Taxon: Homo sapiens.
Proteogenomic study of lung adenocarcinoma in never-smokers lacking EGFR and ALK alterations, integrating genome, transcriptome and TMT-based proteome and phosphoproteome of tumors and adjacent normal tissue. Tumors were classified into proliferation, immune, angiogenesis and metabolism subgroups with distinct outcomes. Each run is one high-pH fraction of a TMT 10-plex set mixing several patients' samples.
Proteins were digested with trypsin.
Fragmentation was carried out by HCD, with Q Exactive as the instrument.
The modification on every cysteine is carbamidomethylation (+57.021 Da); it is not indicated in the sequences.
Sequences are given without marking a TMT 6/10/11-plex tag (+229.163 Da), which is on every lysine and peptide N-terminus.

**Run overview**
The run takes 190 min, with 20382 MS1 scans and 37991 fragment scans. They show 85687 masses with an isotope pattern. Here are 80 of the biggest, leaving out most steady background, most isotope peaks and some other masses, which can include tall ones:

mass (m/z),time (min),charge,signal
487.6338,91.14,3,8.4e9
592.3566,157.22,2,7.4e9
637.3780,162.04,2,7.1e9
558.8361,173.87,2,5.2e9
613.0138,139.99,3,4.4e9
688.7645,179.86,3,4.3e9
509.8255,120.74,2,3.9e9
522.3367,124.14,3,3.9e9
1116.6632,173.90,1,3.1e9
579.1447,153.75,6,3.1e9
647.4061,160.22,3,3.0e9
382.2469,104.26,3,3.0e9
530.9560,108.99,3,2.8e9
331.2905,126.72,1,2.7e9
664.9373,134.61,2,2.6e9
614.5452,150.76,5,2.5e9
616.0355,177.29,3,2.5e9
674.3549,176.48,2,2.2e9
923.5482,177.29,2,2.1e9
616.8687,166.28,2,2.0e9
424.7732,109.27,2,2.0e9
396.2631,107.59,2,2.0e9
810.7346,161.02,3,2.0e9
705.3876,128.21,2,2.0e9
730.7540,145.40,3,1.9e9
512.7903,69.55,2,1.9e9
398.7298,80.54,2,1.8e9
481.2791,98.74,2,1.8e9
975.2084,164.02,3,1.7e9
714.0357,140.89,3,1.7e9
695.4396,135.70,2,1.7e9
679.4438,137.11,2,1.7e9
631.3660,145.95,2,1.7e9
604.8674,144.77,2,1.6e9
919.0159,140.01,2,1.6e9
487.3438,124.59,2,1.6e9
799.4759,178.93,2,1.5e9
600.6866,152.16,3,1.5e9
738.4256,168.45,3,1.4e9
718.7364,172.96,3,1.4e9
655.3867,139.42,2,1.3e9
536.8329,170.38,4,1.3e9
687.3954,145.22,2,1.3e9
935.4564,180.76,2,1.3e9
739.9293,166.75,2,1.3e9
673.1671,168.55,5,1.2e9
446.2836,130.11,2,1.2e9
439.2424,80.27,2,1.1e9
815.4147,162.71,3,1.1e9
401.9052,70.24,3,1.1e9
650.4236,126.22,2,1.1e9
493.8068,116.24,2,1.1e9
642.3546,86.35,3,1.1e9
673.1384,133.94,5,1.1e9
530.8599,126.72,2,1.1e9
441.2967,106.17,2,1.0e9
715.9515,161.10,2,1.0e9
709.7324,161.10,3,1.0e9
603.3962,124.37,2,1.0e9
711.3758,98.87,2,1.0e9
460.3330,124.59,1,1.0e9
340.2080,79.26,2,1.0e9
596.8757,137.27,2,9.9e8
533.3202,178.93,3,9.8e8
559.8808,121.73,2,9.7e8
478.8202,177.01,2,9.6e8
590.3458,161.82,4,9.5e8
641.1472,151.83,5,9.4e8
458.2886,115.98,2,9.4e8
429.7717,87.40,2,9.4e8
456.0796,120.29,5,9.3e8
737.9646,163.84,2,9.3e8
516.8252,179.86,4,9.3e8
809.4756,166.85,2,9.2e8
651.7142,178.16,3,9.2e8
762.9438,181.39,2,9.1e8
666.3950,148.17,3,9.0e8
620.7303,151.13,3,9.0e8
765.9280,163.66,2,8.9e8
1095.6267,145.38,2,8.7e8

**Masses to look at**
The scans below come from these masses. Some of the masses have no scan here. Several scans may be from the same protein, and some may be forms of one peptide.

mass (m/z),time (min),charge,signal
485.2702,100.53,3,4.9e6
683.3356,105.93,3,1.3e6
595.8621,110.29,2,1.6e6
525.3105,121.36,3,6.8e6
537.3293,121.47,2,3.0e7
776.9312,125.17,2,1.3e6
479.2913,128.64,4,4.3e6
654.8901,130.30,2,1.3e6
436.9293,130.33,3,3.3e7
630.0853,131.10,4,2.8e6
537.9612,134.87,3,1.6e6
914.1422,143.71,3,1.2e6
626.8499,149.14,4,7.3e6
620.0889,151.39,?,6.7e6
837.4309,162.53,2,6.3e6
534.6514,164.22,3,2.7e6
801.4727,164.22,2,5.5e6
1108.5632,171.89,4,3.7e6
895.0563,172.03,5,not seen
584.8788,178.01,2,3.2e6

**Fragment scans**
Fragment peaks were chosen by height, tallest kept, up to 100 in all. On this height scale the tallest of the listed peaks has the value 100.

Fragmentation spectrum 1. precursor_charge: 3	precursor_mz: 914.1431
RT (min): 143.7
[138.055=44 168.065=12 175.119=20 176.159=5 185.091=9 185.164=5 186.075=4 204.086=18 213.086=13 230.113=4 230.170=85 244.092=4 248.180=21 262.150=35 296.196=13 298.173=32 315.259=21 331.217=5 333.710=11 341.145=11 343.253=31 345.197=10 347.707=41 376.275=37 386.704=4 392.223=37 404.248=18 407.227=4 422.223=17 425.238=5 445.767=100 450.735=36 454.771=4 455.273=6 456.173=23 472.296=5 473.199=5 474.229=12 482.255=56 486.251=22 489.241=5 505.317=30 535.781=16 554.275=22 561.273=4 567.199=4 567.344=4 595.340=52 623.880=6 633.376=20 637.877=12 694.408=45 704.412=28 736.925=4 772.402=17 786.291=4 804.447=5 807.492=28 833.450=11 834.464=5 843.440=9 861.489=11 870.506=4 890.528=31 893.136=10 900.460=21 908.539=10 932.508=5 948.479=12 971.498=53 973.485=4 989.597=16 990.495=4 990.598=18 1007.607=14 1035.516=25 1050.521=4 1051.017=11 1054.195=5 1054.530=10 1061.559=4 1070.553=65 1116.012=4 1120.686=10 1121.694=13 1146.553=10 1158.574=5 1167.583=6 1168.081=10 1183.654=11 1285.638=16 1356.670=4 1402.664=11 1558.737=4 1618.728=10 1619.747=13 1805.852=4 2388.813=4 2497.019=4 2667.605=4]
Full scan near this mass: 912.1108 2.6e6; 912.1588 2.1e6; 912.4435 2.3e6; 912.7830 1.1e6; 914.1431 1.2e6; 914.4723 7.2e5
Ranking:
#1 EIGGGEAGAVIGGSAGASPPSTLTPDSR: strong, 85%
From: Induced myeloid leukemia cell differentiation protein Mcl-1 (MCL1, Q07820)
Annotation: 175.119 is y1; 230.170 is tag ion; 262.150 is y2; 331.217 is a1; 472.296 is b2; 474.229 is y4; 535.781 is y10++; 772.402 is b6; 843.440 is b7; 900.460 is b8; 971.498 is b9; 973.485 is y9; 1183.654 is b11; 1285.638 is y13; 1356.670 is y14

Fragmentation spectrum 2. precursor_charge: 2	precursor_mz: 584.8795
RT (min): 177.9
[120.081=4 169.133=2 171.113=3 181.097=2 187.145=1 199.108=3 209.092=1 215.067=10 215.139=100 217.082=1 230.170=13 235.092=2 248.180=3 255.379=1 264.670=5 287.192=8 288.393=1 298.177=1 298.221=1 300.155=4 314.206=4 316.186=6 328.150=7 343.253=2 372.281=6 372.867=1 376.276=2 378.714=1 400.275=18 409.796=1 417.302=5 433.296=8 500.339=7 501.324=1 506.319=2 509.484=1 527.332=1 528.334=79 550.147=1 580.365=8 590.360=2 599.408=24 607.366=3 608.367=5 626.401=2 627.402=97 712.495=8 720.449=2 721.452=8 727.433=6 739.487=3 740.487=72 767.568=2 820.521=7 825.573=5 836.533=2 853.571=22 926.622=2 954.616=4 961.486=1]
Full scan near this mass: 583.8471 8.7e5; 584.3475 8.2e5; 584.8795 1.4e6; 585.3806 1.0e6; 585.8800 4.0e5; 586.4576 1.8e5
Ranking:
#1 GLQVLLTPV: very strong, 99%
From: Serine/threonine-protein kinase TBK1 (TBK1, Q9UHD2)
Annotation: 171.113 is internal TP-CO; 181.097 is internal TP-H2O; 199.108 is internal TP; 215.139 is y2; 230.170 is tag ion; 287.192 is b1; 298.177 is y3-H2O; 316.186 is y3; 372.281 is a2; 400.275 is b2; 500.339 is a3; 528.334 is b3; 599.408 is a4; 627.402 is b4; 712.495 is a5; 740.487 is b5; 825.573 is a6; 853.571 is b6; 926.622 is a7; 954.616 is b7

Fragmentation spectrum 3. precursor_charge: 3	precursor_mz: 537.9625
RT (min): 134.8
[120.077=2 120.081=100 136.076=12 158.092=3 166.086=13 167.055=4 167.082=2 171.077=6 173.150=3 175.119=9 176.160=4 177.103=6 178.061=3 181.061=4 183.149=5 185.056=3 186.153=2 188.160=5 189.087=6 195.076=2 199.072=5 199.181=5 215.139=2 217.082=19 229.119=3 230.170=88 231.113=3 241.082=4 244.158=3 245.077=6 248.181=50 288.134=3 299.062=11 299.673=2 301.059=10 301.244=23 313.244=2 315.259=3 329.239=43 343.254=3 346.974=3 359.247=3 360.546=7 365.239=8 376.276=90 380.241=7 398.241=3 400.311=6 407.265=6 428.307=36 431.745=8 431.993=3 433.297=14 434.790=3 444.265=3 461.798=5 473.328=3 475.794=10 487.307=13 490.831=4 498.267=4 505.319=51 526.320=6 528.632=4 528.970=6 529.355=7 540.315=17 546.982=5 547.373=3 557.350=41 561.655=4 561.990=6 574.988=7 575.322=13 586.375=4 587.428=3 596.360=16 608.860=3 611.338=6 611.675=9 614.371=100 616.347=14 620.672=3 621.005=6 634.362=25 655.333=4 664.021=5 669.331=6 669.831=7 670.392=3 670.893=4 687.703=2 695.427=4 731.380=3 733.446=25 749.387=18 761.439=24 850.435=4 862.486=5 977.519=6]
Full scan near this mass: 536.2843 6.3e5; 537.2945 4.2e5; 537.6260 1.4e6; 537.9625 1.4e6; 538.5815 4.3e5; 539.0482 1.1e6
Ranking:
#1 VVEGFTDEEK selected as M+1: very strong, 99%
From: Ubiquitin-protein ligase E3C (UBE3C, Q15386)
Annotation: 120.081 is imm F; 189.087 is internal TD-CO; 199.072 is internal TD-H2O; 217.082 is internal TD; 229.119 is internal VE; 230.170 is tag ion; 244.158 is y2-H2O++; 245.077 is internal DE; 301.244 is a1; 329.239 is b1; 359.247 is y1-NH3; 376.276 is y1; 400.311 is a2; 428.307 is b2; 487.307 is y2-H2O; 505.319 is y2; 529.355 is a3; 557.350 is b3; 586.375 is a4; 596.360 is b4-H2O; 614.371 is b4; 616.347 is y3-H2O; 634.362 is y3; 731.380 is y4-H2O; 733.446 is a5; 749.387 is y4; 761.439 is b5; 850.435 is y5; 862.486 is b6; 977.519 is b7

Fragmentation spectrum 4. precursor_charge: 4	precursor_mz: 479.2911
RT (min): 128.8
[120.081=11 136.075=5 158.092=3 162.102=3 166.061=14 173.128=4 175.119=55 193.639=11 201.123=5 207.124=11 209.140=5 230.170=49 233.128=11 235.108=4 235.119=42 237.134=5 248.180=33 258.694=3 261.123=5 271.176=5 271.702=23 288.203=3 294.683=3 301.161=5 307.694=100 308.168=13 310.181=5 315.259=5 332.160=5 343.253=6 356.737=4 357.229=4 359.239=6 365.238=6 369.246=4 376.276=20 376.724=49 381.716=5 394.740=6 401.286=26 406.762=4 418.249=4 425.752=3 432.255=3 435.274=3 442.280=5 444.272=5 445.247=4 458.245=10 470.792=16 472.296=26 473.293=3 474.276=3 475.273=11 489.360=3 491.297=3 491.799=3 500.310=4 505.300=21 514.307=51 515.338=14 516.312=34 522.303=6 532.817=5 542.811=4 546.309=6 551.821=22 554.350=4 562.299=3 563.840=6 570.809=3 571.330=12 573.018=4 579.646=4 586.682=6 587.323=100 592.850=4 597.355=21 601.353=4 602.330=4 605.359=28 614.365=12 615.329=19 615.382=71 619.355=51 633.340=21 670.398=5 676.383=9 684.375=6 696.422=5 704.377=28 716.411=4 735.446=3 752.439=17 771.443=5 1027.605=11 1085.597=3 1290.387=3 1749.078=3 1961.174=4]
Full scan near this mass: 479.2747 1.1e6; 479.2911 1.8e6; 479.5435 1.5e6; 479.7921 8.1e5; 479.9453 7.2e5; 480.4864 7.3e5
Ranking:
#1 RLDVVAGSVTVLSGRR: very strong, 99%
From: EMILIN-1 (EMILIN1, Q9Y6C2)
Annotation: 158.092 is y1-NH3; 175.119 is y1; 193.639 is b1++; 230.170 is tag ion; 294.683 is y5++; 301.161 is internal SGR; 307.694 is b3++; 357.229 is b4++; 394.740 is y7++; 406.762 is b5++; 442.280 is b6++; 444.272 is y8++; 458.245 is y4-NH3; 470.792 is b7++; 475.273 is y4; 505.300 is b8-H2O++; 514.307 is b8++; 542.811 is y11-H2O++; 551.821 is y11++; 563.840 is b9++; 571.330 is y5-NH3; 597.355 is b3-NH3; 601.353 is y12++; 605.359 is b10-H2O++; 614.365 is b10++; 670.398 is y6-NH3; 696.422 is b4-NH3; 771.443 is y7-NH3; 1027.605 is b8; 1085.597 is y11-NH3

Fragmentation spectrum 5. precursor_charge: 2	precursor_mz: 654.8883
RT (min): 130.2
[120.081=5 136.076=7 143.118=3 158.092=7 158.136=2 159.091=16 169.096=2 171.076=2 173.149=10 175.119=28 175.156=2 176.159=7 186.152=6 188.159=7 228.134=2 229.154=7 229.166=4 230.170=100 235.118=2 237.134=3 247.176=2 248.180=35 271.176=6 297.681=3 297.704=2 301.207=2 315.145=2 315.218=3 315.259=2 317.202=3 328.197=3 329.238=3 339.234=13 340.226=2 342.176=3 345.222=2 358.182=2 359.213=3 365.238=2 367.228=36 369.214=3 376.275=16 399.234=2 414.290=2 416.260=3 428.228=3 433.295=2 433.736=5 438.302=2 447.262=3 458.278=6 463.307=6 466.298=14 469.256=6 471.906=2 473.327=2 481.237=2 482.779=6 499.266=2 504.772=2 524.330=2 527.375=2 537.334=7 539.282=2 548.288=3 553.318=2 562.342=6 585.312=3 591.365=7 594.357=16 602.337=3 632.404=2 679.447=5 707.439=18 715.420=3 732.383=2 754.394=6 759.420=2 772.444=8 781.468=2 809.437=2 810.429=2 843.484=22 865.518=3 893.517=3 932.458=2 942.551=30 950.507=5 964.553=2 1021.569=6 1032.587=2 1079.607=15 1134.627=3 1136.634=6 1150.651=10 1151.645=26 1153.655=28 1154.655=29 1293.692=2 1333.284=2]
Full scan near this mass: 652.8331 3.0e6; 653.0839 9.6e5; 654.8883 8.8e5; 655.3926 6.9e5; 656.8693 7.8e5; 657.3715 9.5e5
Ranking:
#1 HVAGLWAGLR: very strong, 99%
From: EMILIN-1 (EMILIN1, Q9Y6C2)
Annotation: 158.092 is y1-NH3; 159.091 is imm W; 175.119 is y1; 228.134 is internal VAG; 230.170 is tag ion; 271.176 is y2-NH3; 315.145 is internal WAG; 328.197 is y3-NH3; 339.234 is a1; 345.222 is y3; 367.228 is b1; 399.234 is y4-NH3; 416.260 is y4; 428.228 is internal AGLW; 438.302 is a2; 447.262 is b6++; 466.298 is b2; 482.779 is b7++; 537.334 is b3; 585.312 is y5-NH3; 594.357 is b4; 602.337 is y5; 679.447 is a5; 707.439 is b5; 715.420 is y6; 772.444 is y7; 843.484 is y8; 865.518 is a6; 893.517 is b6; 942.551 is y9; 964.553 is b7; 1021.569 is b8

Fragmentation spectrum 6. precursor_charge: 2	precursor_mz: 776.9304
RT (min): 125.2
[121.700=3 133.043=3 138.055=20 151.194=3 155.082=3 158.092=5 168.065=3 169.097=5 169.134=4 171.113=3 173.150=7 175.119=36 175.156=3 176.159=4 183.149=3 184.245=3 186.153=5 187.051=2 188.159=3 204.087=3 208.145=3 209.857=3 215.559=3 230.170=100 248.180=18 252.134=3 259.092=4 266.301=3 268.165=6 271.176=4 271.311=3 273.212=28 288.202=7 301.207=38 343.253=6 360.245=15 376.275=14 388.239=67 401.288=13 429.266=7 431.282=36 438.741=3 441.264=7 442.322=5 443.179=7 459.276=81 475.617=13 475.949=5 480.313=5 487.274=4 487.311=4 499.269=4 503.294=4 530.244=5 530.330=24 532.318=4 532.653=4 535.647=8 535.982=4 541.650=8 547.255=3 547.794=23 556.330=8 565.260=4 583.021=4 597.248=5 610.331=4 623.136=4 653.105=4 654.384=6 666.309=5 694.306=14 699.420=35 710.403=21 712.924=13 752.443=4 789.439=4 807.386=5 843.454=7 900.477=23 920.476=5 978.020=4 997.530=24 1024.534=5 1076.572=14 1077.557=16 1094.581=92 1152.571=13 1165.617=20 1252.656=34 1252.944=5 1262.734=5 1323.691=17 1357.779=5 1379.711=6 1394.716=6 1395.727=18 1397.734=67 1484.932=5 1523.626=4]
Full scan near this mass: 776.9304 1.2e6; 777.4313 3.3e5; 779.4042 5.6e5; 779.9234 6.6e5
Ranking:
#1 ASAPPGPSEELLR: very strong, 99%
From: EMILIN-1 (EMILIN1, Q9Y6C2)
Annotation: 155.082 is internal PG; 158.092 is y1-NH3; 169.097 is internal AP; 175.119 is y1; 230.170 is tag ion; 252.134 is internal PPG; 259.092 is internal EE; 271.176 is y2-NH3; 273.212 is a1; 288.202 is y2; 301.207 is b1; 360.245 is a2; 388.239 is b2; 401.288 is y3; 431.282 is a3; 441.264 is b3-H2O; 443.179 is internal PSEE; 459.276 is b3; 499.269 is y9++; 530.330 is y4; 547.794 is y10++; 556.330 is b4; 565.260 is internal PPGPSE; 597.248 is internal PGPSEE; 710.403 is b6; 789.439 is b7-H2O; 843.454 is y7; 900.477 is y8; 997.530 is y9; 1076.572 is y10-H2O; 1077.557 is y10-NH3; 1094.581 is y10; 1152.571 is b10; 1165.617 is y11; 1252.656 is y12

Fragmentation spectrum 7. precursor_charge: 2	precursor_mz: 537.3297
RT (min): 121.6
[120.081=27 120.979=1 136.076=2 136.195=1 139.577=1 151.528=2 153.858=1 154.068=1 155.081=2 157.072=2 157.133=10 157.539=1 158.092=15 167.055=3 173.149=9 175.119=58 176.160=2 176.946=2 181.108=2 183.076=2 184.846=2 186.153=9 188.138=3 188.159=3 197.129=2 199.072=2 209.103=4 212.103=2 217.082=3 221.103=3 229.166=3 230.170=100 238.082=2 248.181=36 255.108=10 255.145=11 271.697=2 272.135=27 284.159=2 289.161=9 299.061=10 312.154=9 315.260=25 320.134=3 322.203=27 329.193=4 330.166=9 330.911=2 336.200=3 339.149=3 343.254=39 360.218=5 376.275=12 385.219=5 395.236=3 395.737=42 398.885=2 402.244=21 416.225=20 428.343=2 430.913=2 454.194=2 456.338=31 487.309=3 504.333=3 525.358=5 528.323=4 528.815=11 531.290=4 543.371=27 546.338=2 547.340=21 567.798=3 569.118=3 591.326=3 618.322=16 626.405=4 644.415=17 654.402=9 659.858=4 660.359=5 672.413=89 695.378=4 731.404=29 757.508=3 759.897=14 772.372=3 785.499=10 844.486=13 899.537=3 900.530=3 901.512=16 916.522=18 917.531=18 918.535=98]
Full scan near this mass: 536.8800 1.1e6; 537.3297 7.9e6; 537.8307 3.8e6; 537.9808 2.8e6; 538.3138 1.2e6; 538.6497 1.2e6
Ranking:
#1 IISEINR: very strong, 99%
From: EMILIN-1 (EMILIN1, Q9Y6C2)
Annotation: 158.092 is y1-NH3; 175.119 is y1; 230.170 is tag ion; 272.135 is y2-NH3; 289.161 is y2; 312.154 is internal ISE-H2O; 315.260 is a1; 330.166 is internal ISE; 343.254 is b1; 385.219 is y3-NH3; 402.244 is y3; 428.343 is a2; 456.338 is b2; 525.358 is b3-H2O; 528.323 is precursor-H2O++; 528.815 is precursor-NH3++; 531.290 is y4; 543.371 is b3; 618.322 is y5; 644.415 is a4; 654.402 is b4-H2O; 672.413 is b4; 731.404 is y6; 785.499 is b5; 899.537 is b6

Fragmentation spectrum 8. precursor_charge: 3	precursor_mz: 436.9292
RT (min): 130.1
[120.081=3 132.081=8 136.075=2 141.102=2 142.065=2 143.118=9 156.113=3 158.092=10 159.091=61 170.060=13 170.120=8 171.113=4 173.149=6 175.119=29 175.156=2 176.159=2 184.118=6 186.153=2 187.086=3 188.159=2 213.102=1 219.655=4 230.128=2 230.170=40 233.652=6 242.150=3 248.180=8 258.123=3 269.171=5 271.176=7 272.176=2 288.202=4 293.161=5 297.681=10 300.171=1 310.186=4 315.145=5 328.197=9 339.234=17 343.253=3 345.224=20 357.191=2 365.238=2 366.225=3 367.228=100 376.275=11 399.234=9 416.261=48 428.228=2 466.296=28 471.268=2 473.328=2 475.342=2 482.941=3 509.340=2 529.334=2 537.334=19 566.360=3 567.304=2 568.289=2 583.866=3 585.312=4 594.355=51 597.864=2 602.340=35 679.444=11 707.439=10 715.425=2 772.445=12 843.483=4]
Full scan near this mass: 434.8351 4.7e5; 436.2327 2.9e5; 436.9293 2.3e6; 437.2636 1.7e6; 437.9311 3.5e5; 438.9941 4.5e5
Same neutral mass as scan 5, in a different charge state and at about the same time. Shared peaks include scan 5's b5, y1, y3, y4, y5, y6, y7 and y8.
Ranking:
#1 HVAGLWAGLR: very strong, 99%
From: EMILIN-1 (EMILIN1, Q9Y6C2)
Annotation: 143.118 is internal VA-CO; 158.092 is y1-NH3; 159.091 is imm W; 171.113 is internal VA; 175.119 is y1; 184.118 is b1++; 230.128 is internal WA-CO; 230.170 is tag ion; 233.652 is b2++; 242.150 is internal AGL; 258.123 is internal WA; 269.171 is b3++; 271.176 is y2-NH3; 272.176 is internal LW-CO; 288.202 is y2; 293.161 is y5-NH3++; 297.681 is b4++; 300.171 is internal LW; 315.145 is internal WAG; 328.197 is y3-NH3; 339.234 is a1; 345.224 is y3; 357.191 is internal GLW; 367.228 is b1; 399.234 is y4-NH3; 416.261 is y4; 428.228 is internal AGLW; 466.296 is b2; 509.340 is a3; 537.334 is b3; 566.360 is a4; 585.312 is y5-NH3; 594.355 is b4; 602.340 is y5; 679.444 is a5; 707.439 is b5; 715.425 is y6; 772.445 is y7; 843.483 is y8

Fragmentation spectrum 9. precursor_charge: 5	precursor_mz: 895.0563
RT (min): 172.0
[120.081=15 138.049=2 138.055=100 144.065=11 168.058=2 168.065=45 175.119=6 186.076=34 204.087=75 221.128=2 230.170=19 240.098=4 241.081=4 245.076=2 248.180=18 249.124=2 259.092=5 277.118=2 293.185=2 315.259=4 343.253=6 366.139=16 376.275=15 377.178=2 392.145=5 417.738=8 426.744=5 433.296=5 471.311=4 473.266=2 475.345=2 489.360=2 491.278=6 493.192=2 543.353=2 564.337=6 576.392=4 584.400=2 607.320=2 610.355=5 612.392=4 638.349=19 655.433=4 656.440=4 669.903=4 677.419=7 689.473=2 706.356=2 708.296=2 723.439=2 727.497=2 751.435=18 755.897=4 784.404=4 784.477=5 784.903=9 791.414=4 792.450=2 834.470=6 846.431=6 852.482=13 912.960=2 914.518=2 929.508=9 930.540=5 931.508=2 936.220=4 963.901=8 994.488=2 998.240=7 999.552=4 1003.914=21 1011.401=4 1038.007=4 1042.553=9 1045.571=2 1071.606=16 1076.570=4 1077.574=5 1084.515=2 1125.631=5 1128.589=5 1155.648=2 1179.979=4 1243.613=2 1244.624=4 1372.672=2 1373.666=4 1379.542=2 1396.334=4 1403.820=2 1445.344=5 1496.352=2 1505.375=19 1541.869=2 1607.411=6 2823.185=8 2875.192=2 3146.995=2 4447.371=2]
Ranking:
#1 LGALN[+1663.6082]SSLQLLEDRLHQLSLK selected as M+1: strong, 90%
From: EMILIN-1 (EMILIN1, Q9Y6C2)
Annotation: 138.055 is oxonium HexNAc fragment; 144.065 is oxonium HexNAc fragment; 168.065 is oxonium HexNAc-2H2O; 186.076 is oxonium HexNAc-H2O; 204.087 is oxonium HexNAc; 230.170 is tag ion; 245.076 is internal ED; 315.259 is a1; 343.253 is b1; 366.139 is oxonium HexHexNAc; 376.275 is y1; 471.311 is b3; 489.360 is y2; 576.392 is y3; 584.400 is b4; 612.392 is y8++; 669.903 is y9++; 689.473 is y4; 936.220 is Y0+++; 1003.914 is Y1+++; 1071.606 is Y2+++; 1125.631 is Y3+++; 1403.820 is Y0++; 1505.375 is Y1++

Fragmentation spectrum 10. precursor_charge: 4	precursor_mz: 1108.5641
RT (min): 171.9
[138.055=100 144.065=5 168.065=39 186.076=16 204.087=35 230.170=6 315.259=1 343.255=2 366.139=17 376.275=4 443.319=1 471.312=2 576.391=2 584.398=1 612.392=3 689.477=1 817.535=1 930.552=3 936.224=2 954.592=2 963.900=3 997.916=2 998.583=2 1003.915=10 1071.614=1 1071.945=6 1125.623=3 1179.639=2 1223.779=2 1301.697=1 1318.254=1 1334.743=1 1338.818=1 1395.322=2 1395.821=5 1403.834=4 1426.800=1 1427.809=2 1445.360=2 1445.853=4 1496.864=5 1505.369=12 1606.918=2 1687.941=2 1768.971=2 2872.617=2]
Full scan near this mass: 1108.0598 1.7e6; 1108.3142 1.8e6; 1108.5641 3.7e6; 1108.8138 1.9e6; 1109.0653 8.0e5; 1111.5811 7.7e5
Ranking:
#1 LGALN[+1622.5816]SSLQLLEDRLHQLSLK selected as M+2: strong, 90%
From: EMILIN-1 (EMILIN1, Q9Y6C2)
Annotation: 138.055 is oxonium HexNAc fragment; 144.065 is oxonium HexNAc fragment; 168.065 is oxonium HexNAc-2H2O; 186.076 is oxonium HexNAc-H2O; 204.087 is oxonium HexNAc; 230.170 is tag ion; 315.259 is a1; 343.255 is b1; 366.139 is oxonium HexHexNAc; 376.275 is y1; 443.319 is a3; 471.312 is b3; 576.391 is y3; 584.398 is b4; 612.392 is y8++; 689.477 is y4; 817.535 is y5; 936.224 is Y0+++; 954.592 is y6; 1003.915 is Y1+++; 1071.614 is Y2+++; 1071.945 is Y2+++ iso1; 1125.623 is Y3+++; 1179.639 is Y4+++; 1223.779 is y8; 1338.818 is y9; 1403.834 is Y0++; 1505.369 is Y1++; 1606.918 is Y2++; 1687.941 is Y3++; 1768.971 is Y4++

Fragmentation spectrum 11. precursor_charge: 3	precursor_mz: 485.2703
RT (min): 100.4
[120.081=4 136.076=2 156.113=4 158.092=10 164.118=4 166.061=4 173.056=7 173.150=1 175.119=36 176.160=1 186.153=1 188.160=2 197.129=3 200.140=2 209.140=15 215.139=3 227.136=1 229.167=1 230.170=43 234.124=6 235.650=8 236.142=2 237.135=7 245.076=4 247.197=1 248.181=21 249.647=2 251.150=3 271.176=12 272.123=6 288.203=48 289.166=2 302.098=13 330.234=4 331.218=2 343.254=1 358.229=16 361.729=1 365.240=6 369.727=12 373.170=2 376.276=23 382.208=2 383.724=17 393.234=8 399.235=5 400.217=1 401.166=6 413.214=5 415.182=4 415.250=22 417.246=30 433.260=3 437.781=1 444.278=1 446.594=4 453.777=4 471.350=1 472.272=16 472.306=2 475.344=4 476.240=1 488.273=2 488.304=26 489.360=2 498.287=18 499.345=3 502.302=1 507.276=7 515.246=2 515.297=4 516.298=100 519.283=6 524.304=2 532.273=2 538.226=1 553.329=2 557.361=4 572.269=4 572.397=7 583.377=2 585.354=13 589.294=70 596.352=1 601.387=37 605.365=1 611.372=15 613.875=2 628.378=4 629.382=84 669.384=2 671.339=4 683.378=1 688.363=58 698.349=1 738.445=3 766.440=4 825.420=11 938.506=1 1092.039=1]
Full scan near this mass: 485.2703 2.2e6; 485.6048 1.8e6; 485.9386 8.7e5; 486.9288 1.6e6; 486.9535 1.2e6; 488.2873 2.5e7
Ranking:
#1 QGTLHVGDEIR: very strong, 99%
From: Peripheral plasma membrane protein CASK (CASK, O14936)
Annotation: 158.092 is y1-NH3; 173.056 is internal GD; 175.119 is y1; 197.129 is internal TL-H2O; 209.140 is internal HV-CO; 215.139 is internal TL; 230.170 is tag ion; 237.135 is internal HV; 245.076 is internal DE; 251.150 is internal LH; 271.176 is y2-NH3; 272.123 is internal VGD; 288.203 is y2; 302.098 is internal GDE; 330.234 is a1; 358.229 is b1; 383.724 is b5++; 399.235 is y3-H2O; 400.217 is y3-NH3; 401.166 is internal VGDE; 413.214 is y7++; 415.182 is internal GDEI; 415.250 is b2; 417.246 is y3; 433.260 is b6++; 488.304 is a3; 498.287 is b3-H2O; 515.246 is y4-NH3; 516.298 is b3; 519.283 is b8++; 532.273 is y4; 572.269 is y5-NH3; 589.294 is y5; 601.387 is a4; 611.372 is b4-H2O; 629.382 is b4; 671.339 is y6-NH3; 688.363 is y6; 738.445 is a5; 766.440 is b5; 825.420 is y7; 938.506 is y8

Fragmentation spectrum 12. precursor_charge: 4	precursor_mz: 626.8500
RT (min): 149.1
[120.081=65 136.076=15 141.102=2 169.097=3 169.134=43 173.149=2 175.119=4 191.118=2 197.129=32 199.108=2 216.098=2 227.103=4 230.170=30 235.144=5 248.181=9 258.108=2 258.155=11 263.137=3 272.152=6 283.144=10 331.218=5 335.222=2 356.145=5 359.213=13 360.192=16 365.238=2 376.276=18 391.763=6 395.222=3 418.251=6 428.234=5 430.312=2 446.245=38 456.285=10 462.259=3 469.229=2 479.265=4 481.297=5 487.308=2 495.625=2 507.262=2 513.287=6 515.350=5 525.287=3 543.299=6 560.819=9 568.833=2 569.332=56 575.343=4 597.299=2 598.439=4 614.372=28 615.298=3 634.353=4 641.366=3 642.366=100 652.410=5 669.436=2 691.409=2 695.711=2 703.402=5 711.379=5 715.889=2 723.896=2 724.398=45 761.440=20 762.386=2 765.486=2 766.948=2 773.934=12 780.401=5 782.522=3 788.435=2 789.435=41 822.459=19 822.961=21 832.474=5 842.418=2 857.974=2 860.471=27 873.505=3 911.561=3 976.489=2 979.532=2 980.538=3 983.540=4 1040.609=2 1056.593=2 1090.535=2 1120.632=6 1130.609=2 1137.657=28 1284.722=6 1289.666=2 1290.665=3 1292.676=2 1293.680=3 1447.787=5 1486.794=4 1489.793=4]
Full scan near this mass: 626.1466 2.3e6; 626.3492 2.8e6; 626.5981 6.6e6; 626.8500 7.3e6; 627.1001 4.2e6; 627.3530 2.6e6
Ranking:
#1 ESPVFAPVYFPEELHRK selected as M+1: very strong, 99%
From: Heme oxygenase 1 (HMOX1, P09601)
Annotation: 120.081 is imm F; 136.076 is imm Y; 141.102 is internal AP-CO; 169.097 is internal AP; 169.134 is internal PV-CO; 197.129 is internal PV; 199.108 is internal PE-CO; 227.103 is internal PE; 230.170 is tag ion; 235.144 is internal VY-CO; 263.137 is internal VY; 331.218 is a1; 335.222 is y3++; 356.145 is internal PEE; 359.213 is b1; 360.192 is internal PVY; 376.276 is y1; 391.763 is y4++; 418.251 is a2; 428.234 is b2-H2O; 446.245 is b2; 456.285 is y5++; 469.229 is internal PEEL; 507.262 is internal PVYF; 515.350 is y2-NH3; 525.287 is b3-H2O; 543.299 is b3; 560.819 is y7-NH3++; 569.332 is y7++; 614.372 is a4; 634.353 is y8-NH3++; 642.366 is b4; 652.410 is y3-NH3; 669.436 is y3; 715.889 is y9-NH3++; 724.398 is y9++; 761.440 is a5; 762.386 is internal PEELHR; 765.486 is y4-NH3; 773.934 is y10++; 782.522 is y4; 789.435 is b5; 822.459 is y11++; 822.961 is y11++ iso1; 832.474 is a6; 857.974 is y12++; 860.471 is b6; 911.561 is y5; 1040.609 is y6; 1056.593 is b8; 1120.632 is y7-NH3; 1137.657 is y7; 1284.722 is y8; 1447.787 is y9

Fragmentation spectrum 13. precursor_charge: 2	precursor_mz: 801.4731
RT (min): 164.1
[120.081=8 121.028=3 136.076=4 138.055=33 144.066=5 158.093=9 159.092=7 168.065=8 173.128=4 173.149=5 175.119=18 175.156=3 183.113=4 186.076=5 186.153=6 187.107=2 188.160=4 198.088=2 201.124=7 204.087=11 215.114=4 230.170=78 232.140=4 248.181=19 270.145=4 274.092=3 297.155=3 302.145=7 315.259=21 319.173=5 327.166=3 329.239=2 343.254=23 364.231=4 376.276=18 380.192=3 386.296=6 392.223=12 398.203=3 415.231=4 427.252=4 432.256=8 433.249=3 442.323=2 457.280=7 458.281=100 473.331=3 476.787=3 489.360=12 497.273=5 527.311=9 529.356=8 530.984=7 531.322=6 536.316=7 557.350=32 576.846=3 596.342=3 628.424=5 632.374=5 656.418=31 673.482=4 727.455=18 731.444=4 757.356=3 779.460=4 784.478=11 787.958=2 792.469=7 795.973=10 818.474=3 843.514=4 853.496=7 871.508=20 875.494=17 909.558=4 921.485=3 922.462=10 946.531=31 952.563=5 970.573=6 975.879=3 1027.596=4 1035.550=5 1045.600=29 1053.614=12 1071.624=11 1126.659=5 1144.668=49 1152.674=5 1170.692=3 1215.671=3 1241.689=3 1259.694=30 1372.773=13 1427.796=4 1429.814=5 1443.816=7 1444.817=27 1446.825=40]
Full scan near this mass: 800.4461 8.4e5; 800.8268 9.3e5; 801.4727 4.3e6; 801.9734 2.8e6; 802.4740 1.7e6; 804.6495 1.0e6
Ranking:
#1 LDVVAGSVTVLSGR: very strong, 99%
From: EMILIN-1 (EMILIN1, Q9Y6C2)
Annotation: 158.093 is y1-NH3; 173.128 is internal VT-CO; 175.119 is y1; 183.113 is internal VT-H2O; 187.107 is internal SV; 201.124 is internal VT; 215.114 is y2-NH3; 230.170 is tag ion; 232.140 is y2; 302.145 is y3-NH3; 315.259 is a1; 319.173 is y3; 343.254 is b1; 415.231 is y4-NH3; 432.256 is y4; 458.281 is b2; 529.356 is a3; 531.322 is y5; 557.350 is b3; 628.424 is a4; 632.374 is y6; 656.418 is b4; 727.455 is b5; 731.444 is y7; 784.478 is b6; 792.469 is precursor-H2O++; 818.474 is y8; 843.514 is a7; 853.496 is b7-H2O; 871.508 is b7; 875.494 is y9; 946.531 is y10; 952.563 is b8-H2O; 970.573 is b8; 1027.596 is y11-H2O; 1045.600 is y11; 1053.614 is b9-H2O; 1071.624 is b9; 1126.659 is y12-H2O; 1144.668 is y12; 1152.674 is b10-H2O; 1170.692 is b10; 1241.689 is y13-H2O; 1259.694 is y13

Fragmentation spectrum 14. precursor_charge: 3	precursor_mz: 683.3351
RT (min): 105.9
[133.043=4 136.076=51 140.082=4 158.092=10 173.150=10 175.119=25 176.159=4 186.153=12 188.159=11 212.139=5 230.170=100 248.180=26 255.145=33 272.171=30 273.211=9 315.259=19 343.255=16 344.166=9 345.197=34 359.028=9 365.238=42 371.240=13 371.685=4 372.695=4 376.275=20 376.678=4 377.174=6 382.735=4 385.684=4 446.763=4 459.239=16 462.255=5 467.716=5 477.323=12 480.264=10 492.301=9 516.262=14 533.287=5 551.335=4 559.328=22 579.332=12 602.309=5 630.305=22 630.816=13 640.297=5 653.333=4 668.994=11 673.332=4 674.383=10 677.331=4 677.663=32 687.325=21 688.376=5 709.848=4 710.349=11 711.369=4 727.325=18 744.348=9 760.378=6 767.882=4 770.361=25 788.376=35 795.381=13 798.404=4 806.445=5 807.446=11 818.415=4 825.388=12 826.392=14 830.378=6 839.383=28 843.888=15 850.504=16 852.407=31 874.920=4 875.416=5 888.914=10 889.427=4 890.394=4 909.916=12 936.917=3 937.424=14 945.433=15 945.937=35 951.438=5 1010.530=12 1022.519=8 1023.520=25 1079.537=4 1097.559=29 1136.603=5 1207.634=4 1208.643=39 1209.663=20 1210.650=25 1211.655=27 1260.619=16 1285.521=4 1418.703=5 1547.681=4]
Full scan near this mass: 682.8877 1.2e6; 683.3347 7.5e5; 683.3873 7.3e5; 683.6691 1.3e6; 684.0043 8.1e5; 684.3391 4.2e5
Ranking: no confident match

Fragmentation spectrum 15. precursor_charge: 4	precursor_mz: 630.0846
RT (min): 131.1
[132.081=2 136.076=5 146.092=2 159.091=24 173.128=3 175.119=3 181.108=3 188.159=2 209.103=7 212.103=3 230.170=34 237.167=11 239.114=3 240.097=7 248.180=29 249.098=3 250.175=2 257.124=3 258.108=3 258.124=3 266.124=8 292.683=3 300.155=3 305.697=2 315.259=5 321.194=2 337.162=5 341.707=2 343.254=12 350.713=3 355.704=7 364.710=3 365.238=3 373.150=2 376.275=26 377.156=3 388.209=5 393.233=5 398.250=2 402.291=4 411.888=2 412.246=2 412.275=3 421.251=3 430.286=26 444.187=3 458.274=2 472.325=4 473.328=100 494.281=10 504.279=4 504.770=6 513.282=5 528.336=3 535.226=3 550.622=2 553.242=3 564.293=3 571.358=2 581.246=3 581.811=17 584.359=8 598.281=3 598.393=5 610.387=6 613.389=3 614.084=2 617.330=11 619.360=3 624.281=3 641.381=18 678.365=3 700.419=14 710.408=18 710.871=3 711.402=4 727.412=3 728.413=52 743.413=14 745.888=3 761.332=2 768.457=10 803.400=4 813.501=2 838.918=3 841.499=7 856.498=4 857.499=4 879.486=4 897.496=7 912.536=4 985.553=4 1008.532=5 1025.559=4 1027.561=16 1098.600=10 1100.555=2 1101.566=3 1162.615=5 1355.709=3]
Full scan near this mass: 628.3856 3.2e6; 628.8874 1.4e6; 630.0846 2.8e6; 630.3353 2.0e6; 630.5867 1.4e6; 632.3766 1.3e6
Ranking:
#1 LSPGGSLADAWAHQEGTHPK: very strong, 99%
From: Serine/threonine-protein kinase TBK1 (TBK1, Q9UHD2)
Annotation: 159.091 is imm W; 181.108 is internal AH-CO; 209.103 is internal AH; 212.103 is internal PGG; 230.170 is tag ion; 237.167 is y2++; 239.114 is internal TH; 240.097 is internal QE-H2O; 258.108 is internal QE; 258.124 is internal AW; 266.124 is internal HQ; 300.155 is internal LAD; 305.697 is y3++; 315.259 is a1; 337.162 is internal AHQ; 343.254 is b1; 373.150 is internal DAW; 376.275 is y1; 388.209 is y8+++; 402.291 is a2; 411.888 is y9+++; 412.275 is b2-H2O; 430.286 is b2; 444.187 is internal ADAW; 473.328 is y2; 504.279 is y7-H2O++; 504.770 is y7-NH3++; 513.282 is y7++; 581.811 is y8++; 584.359 is b4; 610.387 is y3; 613.389 is a5; 617.330 is y9++; 641.381 is b5; 700.419 is a6; 710.408 is b6-H2O; 728.413 is b6; 745.888 is y11++; 768.457 is y5; 803.400 is y12++; 813.501 is a7; 838.918 is y13++; 841.499 is b7; 879.486 is y6-H2O; 897.496 is y6; 912.536 is b8; 1008.532 is y7-NH3; 1025.559 is y7; 1027.561 is b9; 1098.600 is b10; 1162.615 is y8; 1355.709 is b12

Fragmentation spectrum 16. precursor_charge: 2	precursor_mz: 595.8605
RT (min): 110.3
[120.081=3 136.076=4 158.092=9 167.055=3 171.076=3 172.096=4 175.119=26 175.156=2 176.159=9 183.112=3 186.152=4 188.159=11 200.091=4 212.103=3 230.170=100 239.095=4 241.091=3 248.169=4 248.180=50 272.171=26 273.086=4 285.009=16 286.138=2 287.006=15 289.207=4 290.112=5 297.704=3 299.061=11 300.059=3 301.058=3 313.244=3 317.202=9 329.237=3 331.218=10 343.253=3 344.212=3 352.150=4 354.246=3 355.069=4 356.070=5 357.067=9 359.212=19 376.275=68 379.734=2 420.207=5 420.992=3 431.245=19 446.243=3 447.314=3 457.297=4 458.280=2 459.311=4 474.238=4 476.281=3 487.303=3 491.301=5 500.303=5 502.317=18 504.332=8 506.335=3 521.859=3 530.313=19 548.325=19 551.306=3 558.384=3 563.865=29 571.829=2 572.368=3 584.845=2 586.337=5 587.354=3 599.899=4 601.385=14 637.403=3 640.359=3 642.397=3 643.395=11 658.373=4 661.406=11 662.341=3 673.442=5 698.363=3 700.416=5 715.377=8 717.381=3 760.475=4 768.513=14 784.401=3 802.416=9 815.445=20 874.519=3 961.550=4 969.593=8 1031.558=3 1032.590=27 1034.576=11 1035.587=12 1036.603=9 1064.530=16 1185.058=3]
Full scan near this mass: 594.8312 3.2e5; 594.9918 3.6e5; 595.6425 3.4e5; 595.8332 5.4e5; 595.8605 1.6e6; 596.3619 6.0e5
Ranking:
#1 SNVLGDK: very strong, 99%
From: Myeloid leukemia factor 1 (MLF1, P58340)
Annotation: 230.170 is tag ion; 286.138 is internal LGD; 289.207 is a1; 317.202 is b1; 376.275 is y1; 431.245 is b2; 491.301 is y2; 502.317 is a3; 530.313 is b3; 548.325 is y3; 643.395 is b4; 661.406 is y4; 700.416 is b5; 760.475 is y5; 815.445 is b6; 874.519 is y6

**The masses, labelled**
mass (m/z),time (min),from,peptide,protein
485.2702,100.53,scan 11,QGTLHVGDEIR,CASK
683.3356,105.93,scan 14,no label,-
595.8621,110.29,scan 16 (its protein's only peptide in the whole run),SNVLGDK,MLF1 (rests on one peptide)
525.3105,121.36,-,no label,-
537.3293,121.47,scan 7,IISEINR,EMILIN1
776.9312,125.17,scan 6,ASAPPGPSEELLR,EMILIN1
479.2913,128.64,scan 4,RLDVVAGSVTVLSGRR,EMILIN1
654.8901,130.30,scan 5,HVAGLWAGLR,EMILIN1
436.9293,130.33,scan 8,HVAGLWAGLR,EMILIN1
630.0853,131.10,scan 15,LSPGGSLADAWAHQEGTHPK,TBK1
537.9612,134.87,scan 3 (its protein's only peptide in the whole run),VVEGFTDEEK selected as M+1,UBE3C (rests on one peptide)
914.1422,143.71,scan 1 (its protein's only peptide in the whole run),EIGGGEAGAVIGGSAGASPPSTLTPDSR,MCL1 (rests on one peptide)
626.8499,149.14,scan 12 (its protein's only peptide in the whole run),ESPVFAPVYFPEELHRK selected as M+1,HMOX1 (rests on one peptide)
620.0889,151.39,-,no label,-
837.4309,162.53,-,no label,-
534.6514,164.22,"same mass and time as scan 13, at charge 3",LDVVAGSVTVLSGR,EMILIN1
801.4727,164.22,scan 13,LDVVAGSVTVLSGR,EMILIN1
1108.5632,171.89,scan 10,LGALN[+1622.5816]SSLQLLEDRLHQLSLK selected as M+2,EMILIN1
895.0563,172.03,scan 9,LGALN[+1663.6082]SSLQLLEDRLHQLSLK selected as M+1,EMILIN1
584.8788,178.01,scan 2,GLQVLLTPV,TBK1

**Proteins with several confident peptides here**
- Scans 2 and 15: 2 peptides of Serine/threonine-protein kinase TBK1 (TBK1, Q9UHD2). These scans cover residues 272-280 and 526-545 of its 729 residues.
- Scans 4, 5, 6, 7, 8, 9, 10 and 13: 6 peptides of EMILIN-1 (EMILIN1, Q9Y6C2). These scans cover residues 280-292, 368-383, 685-691, 754-763 and 790-810 of its 1016 residues.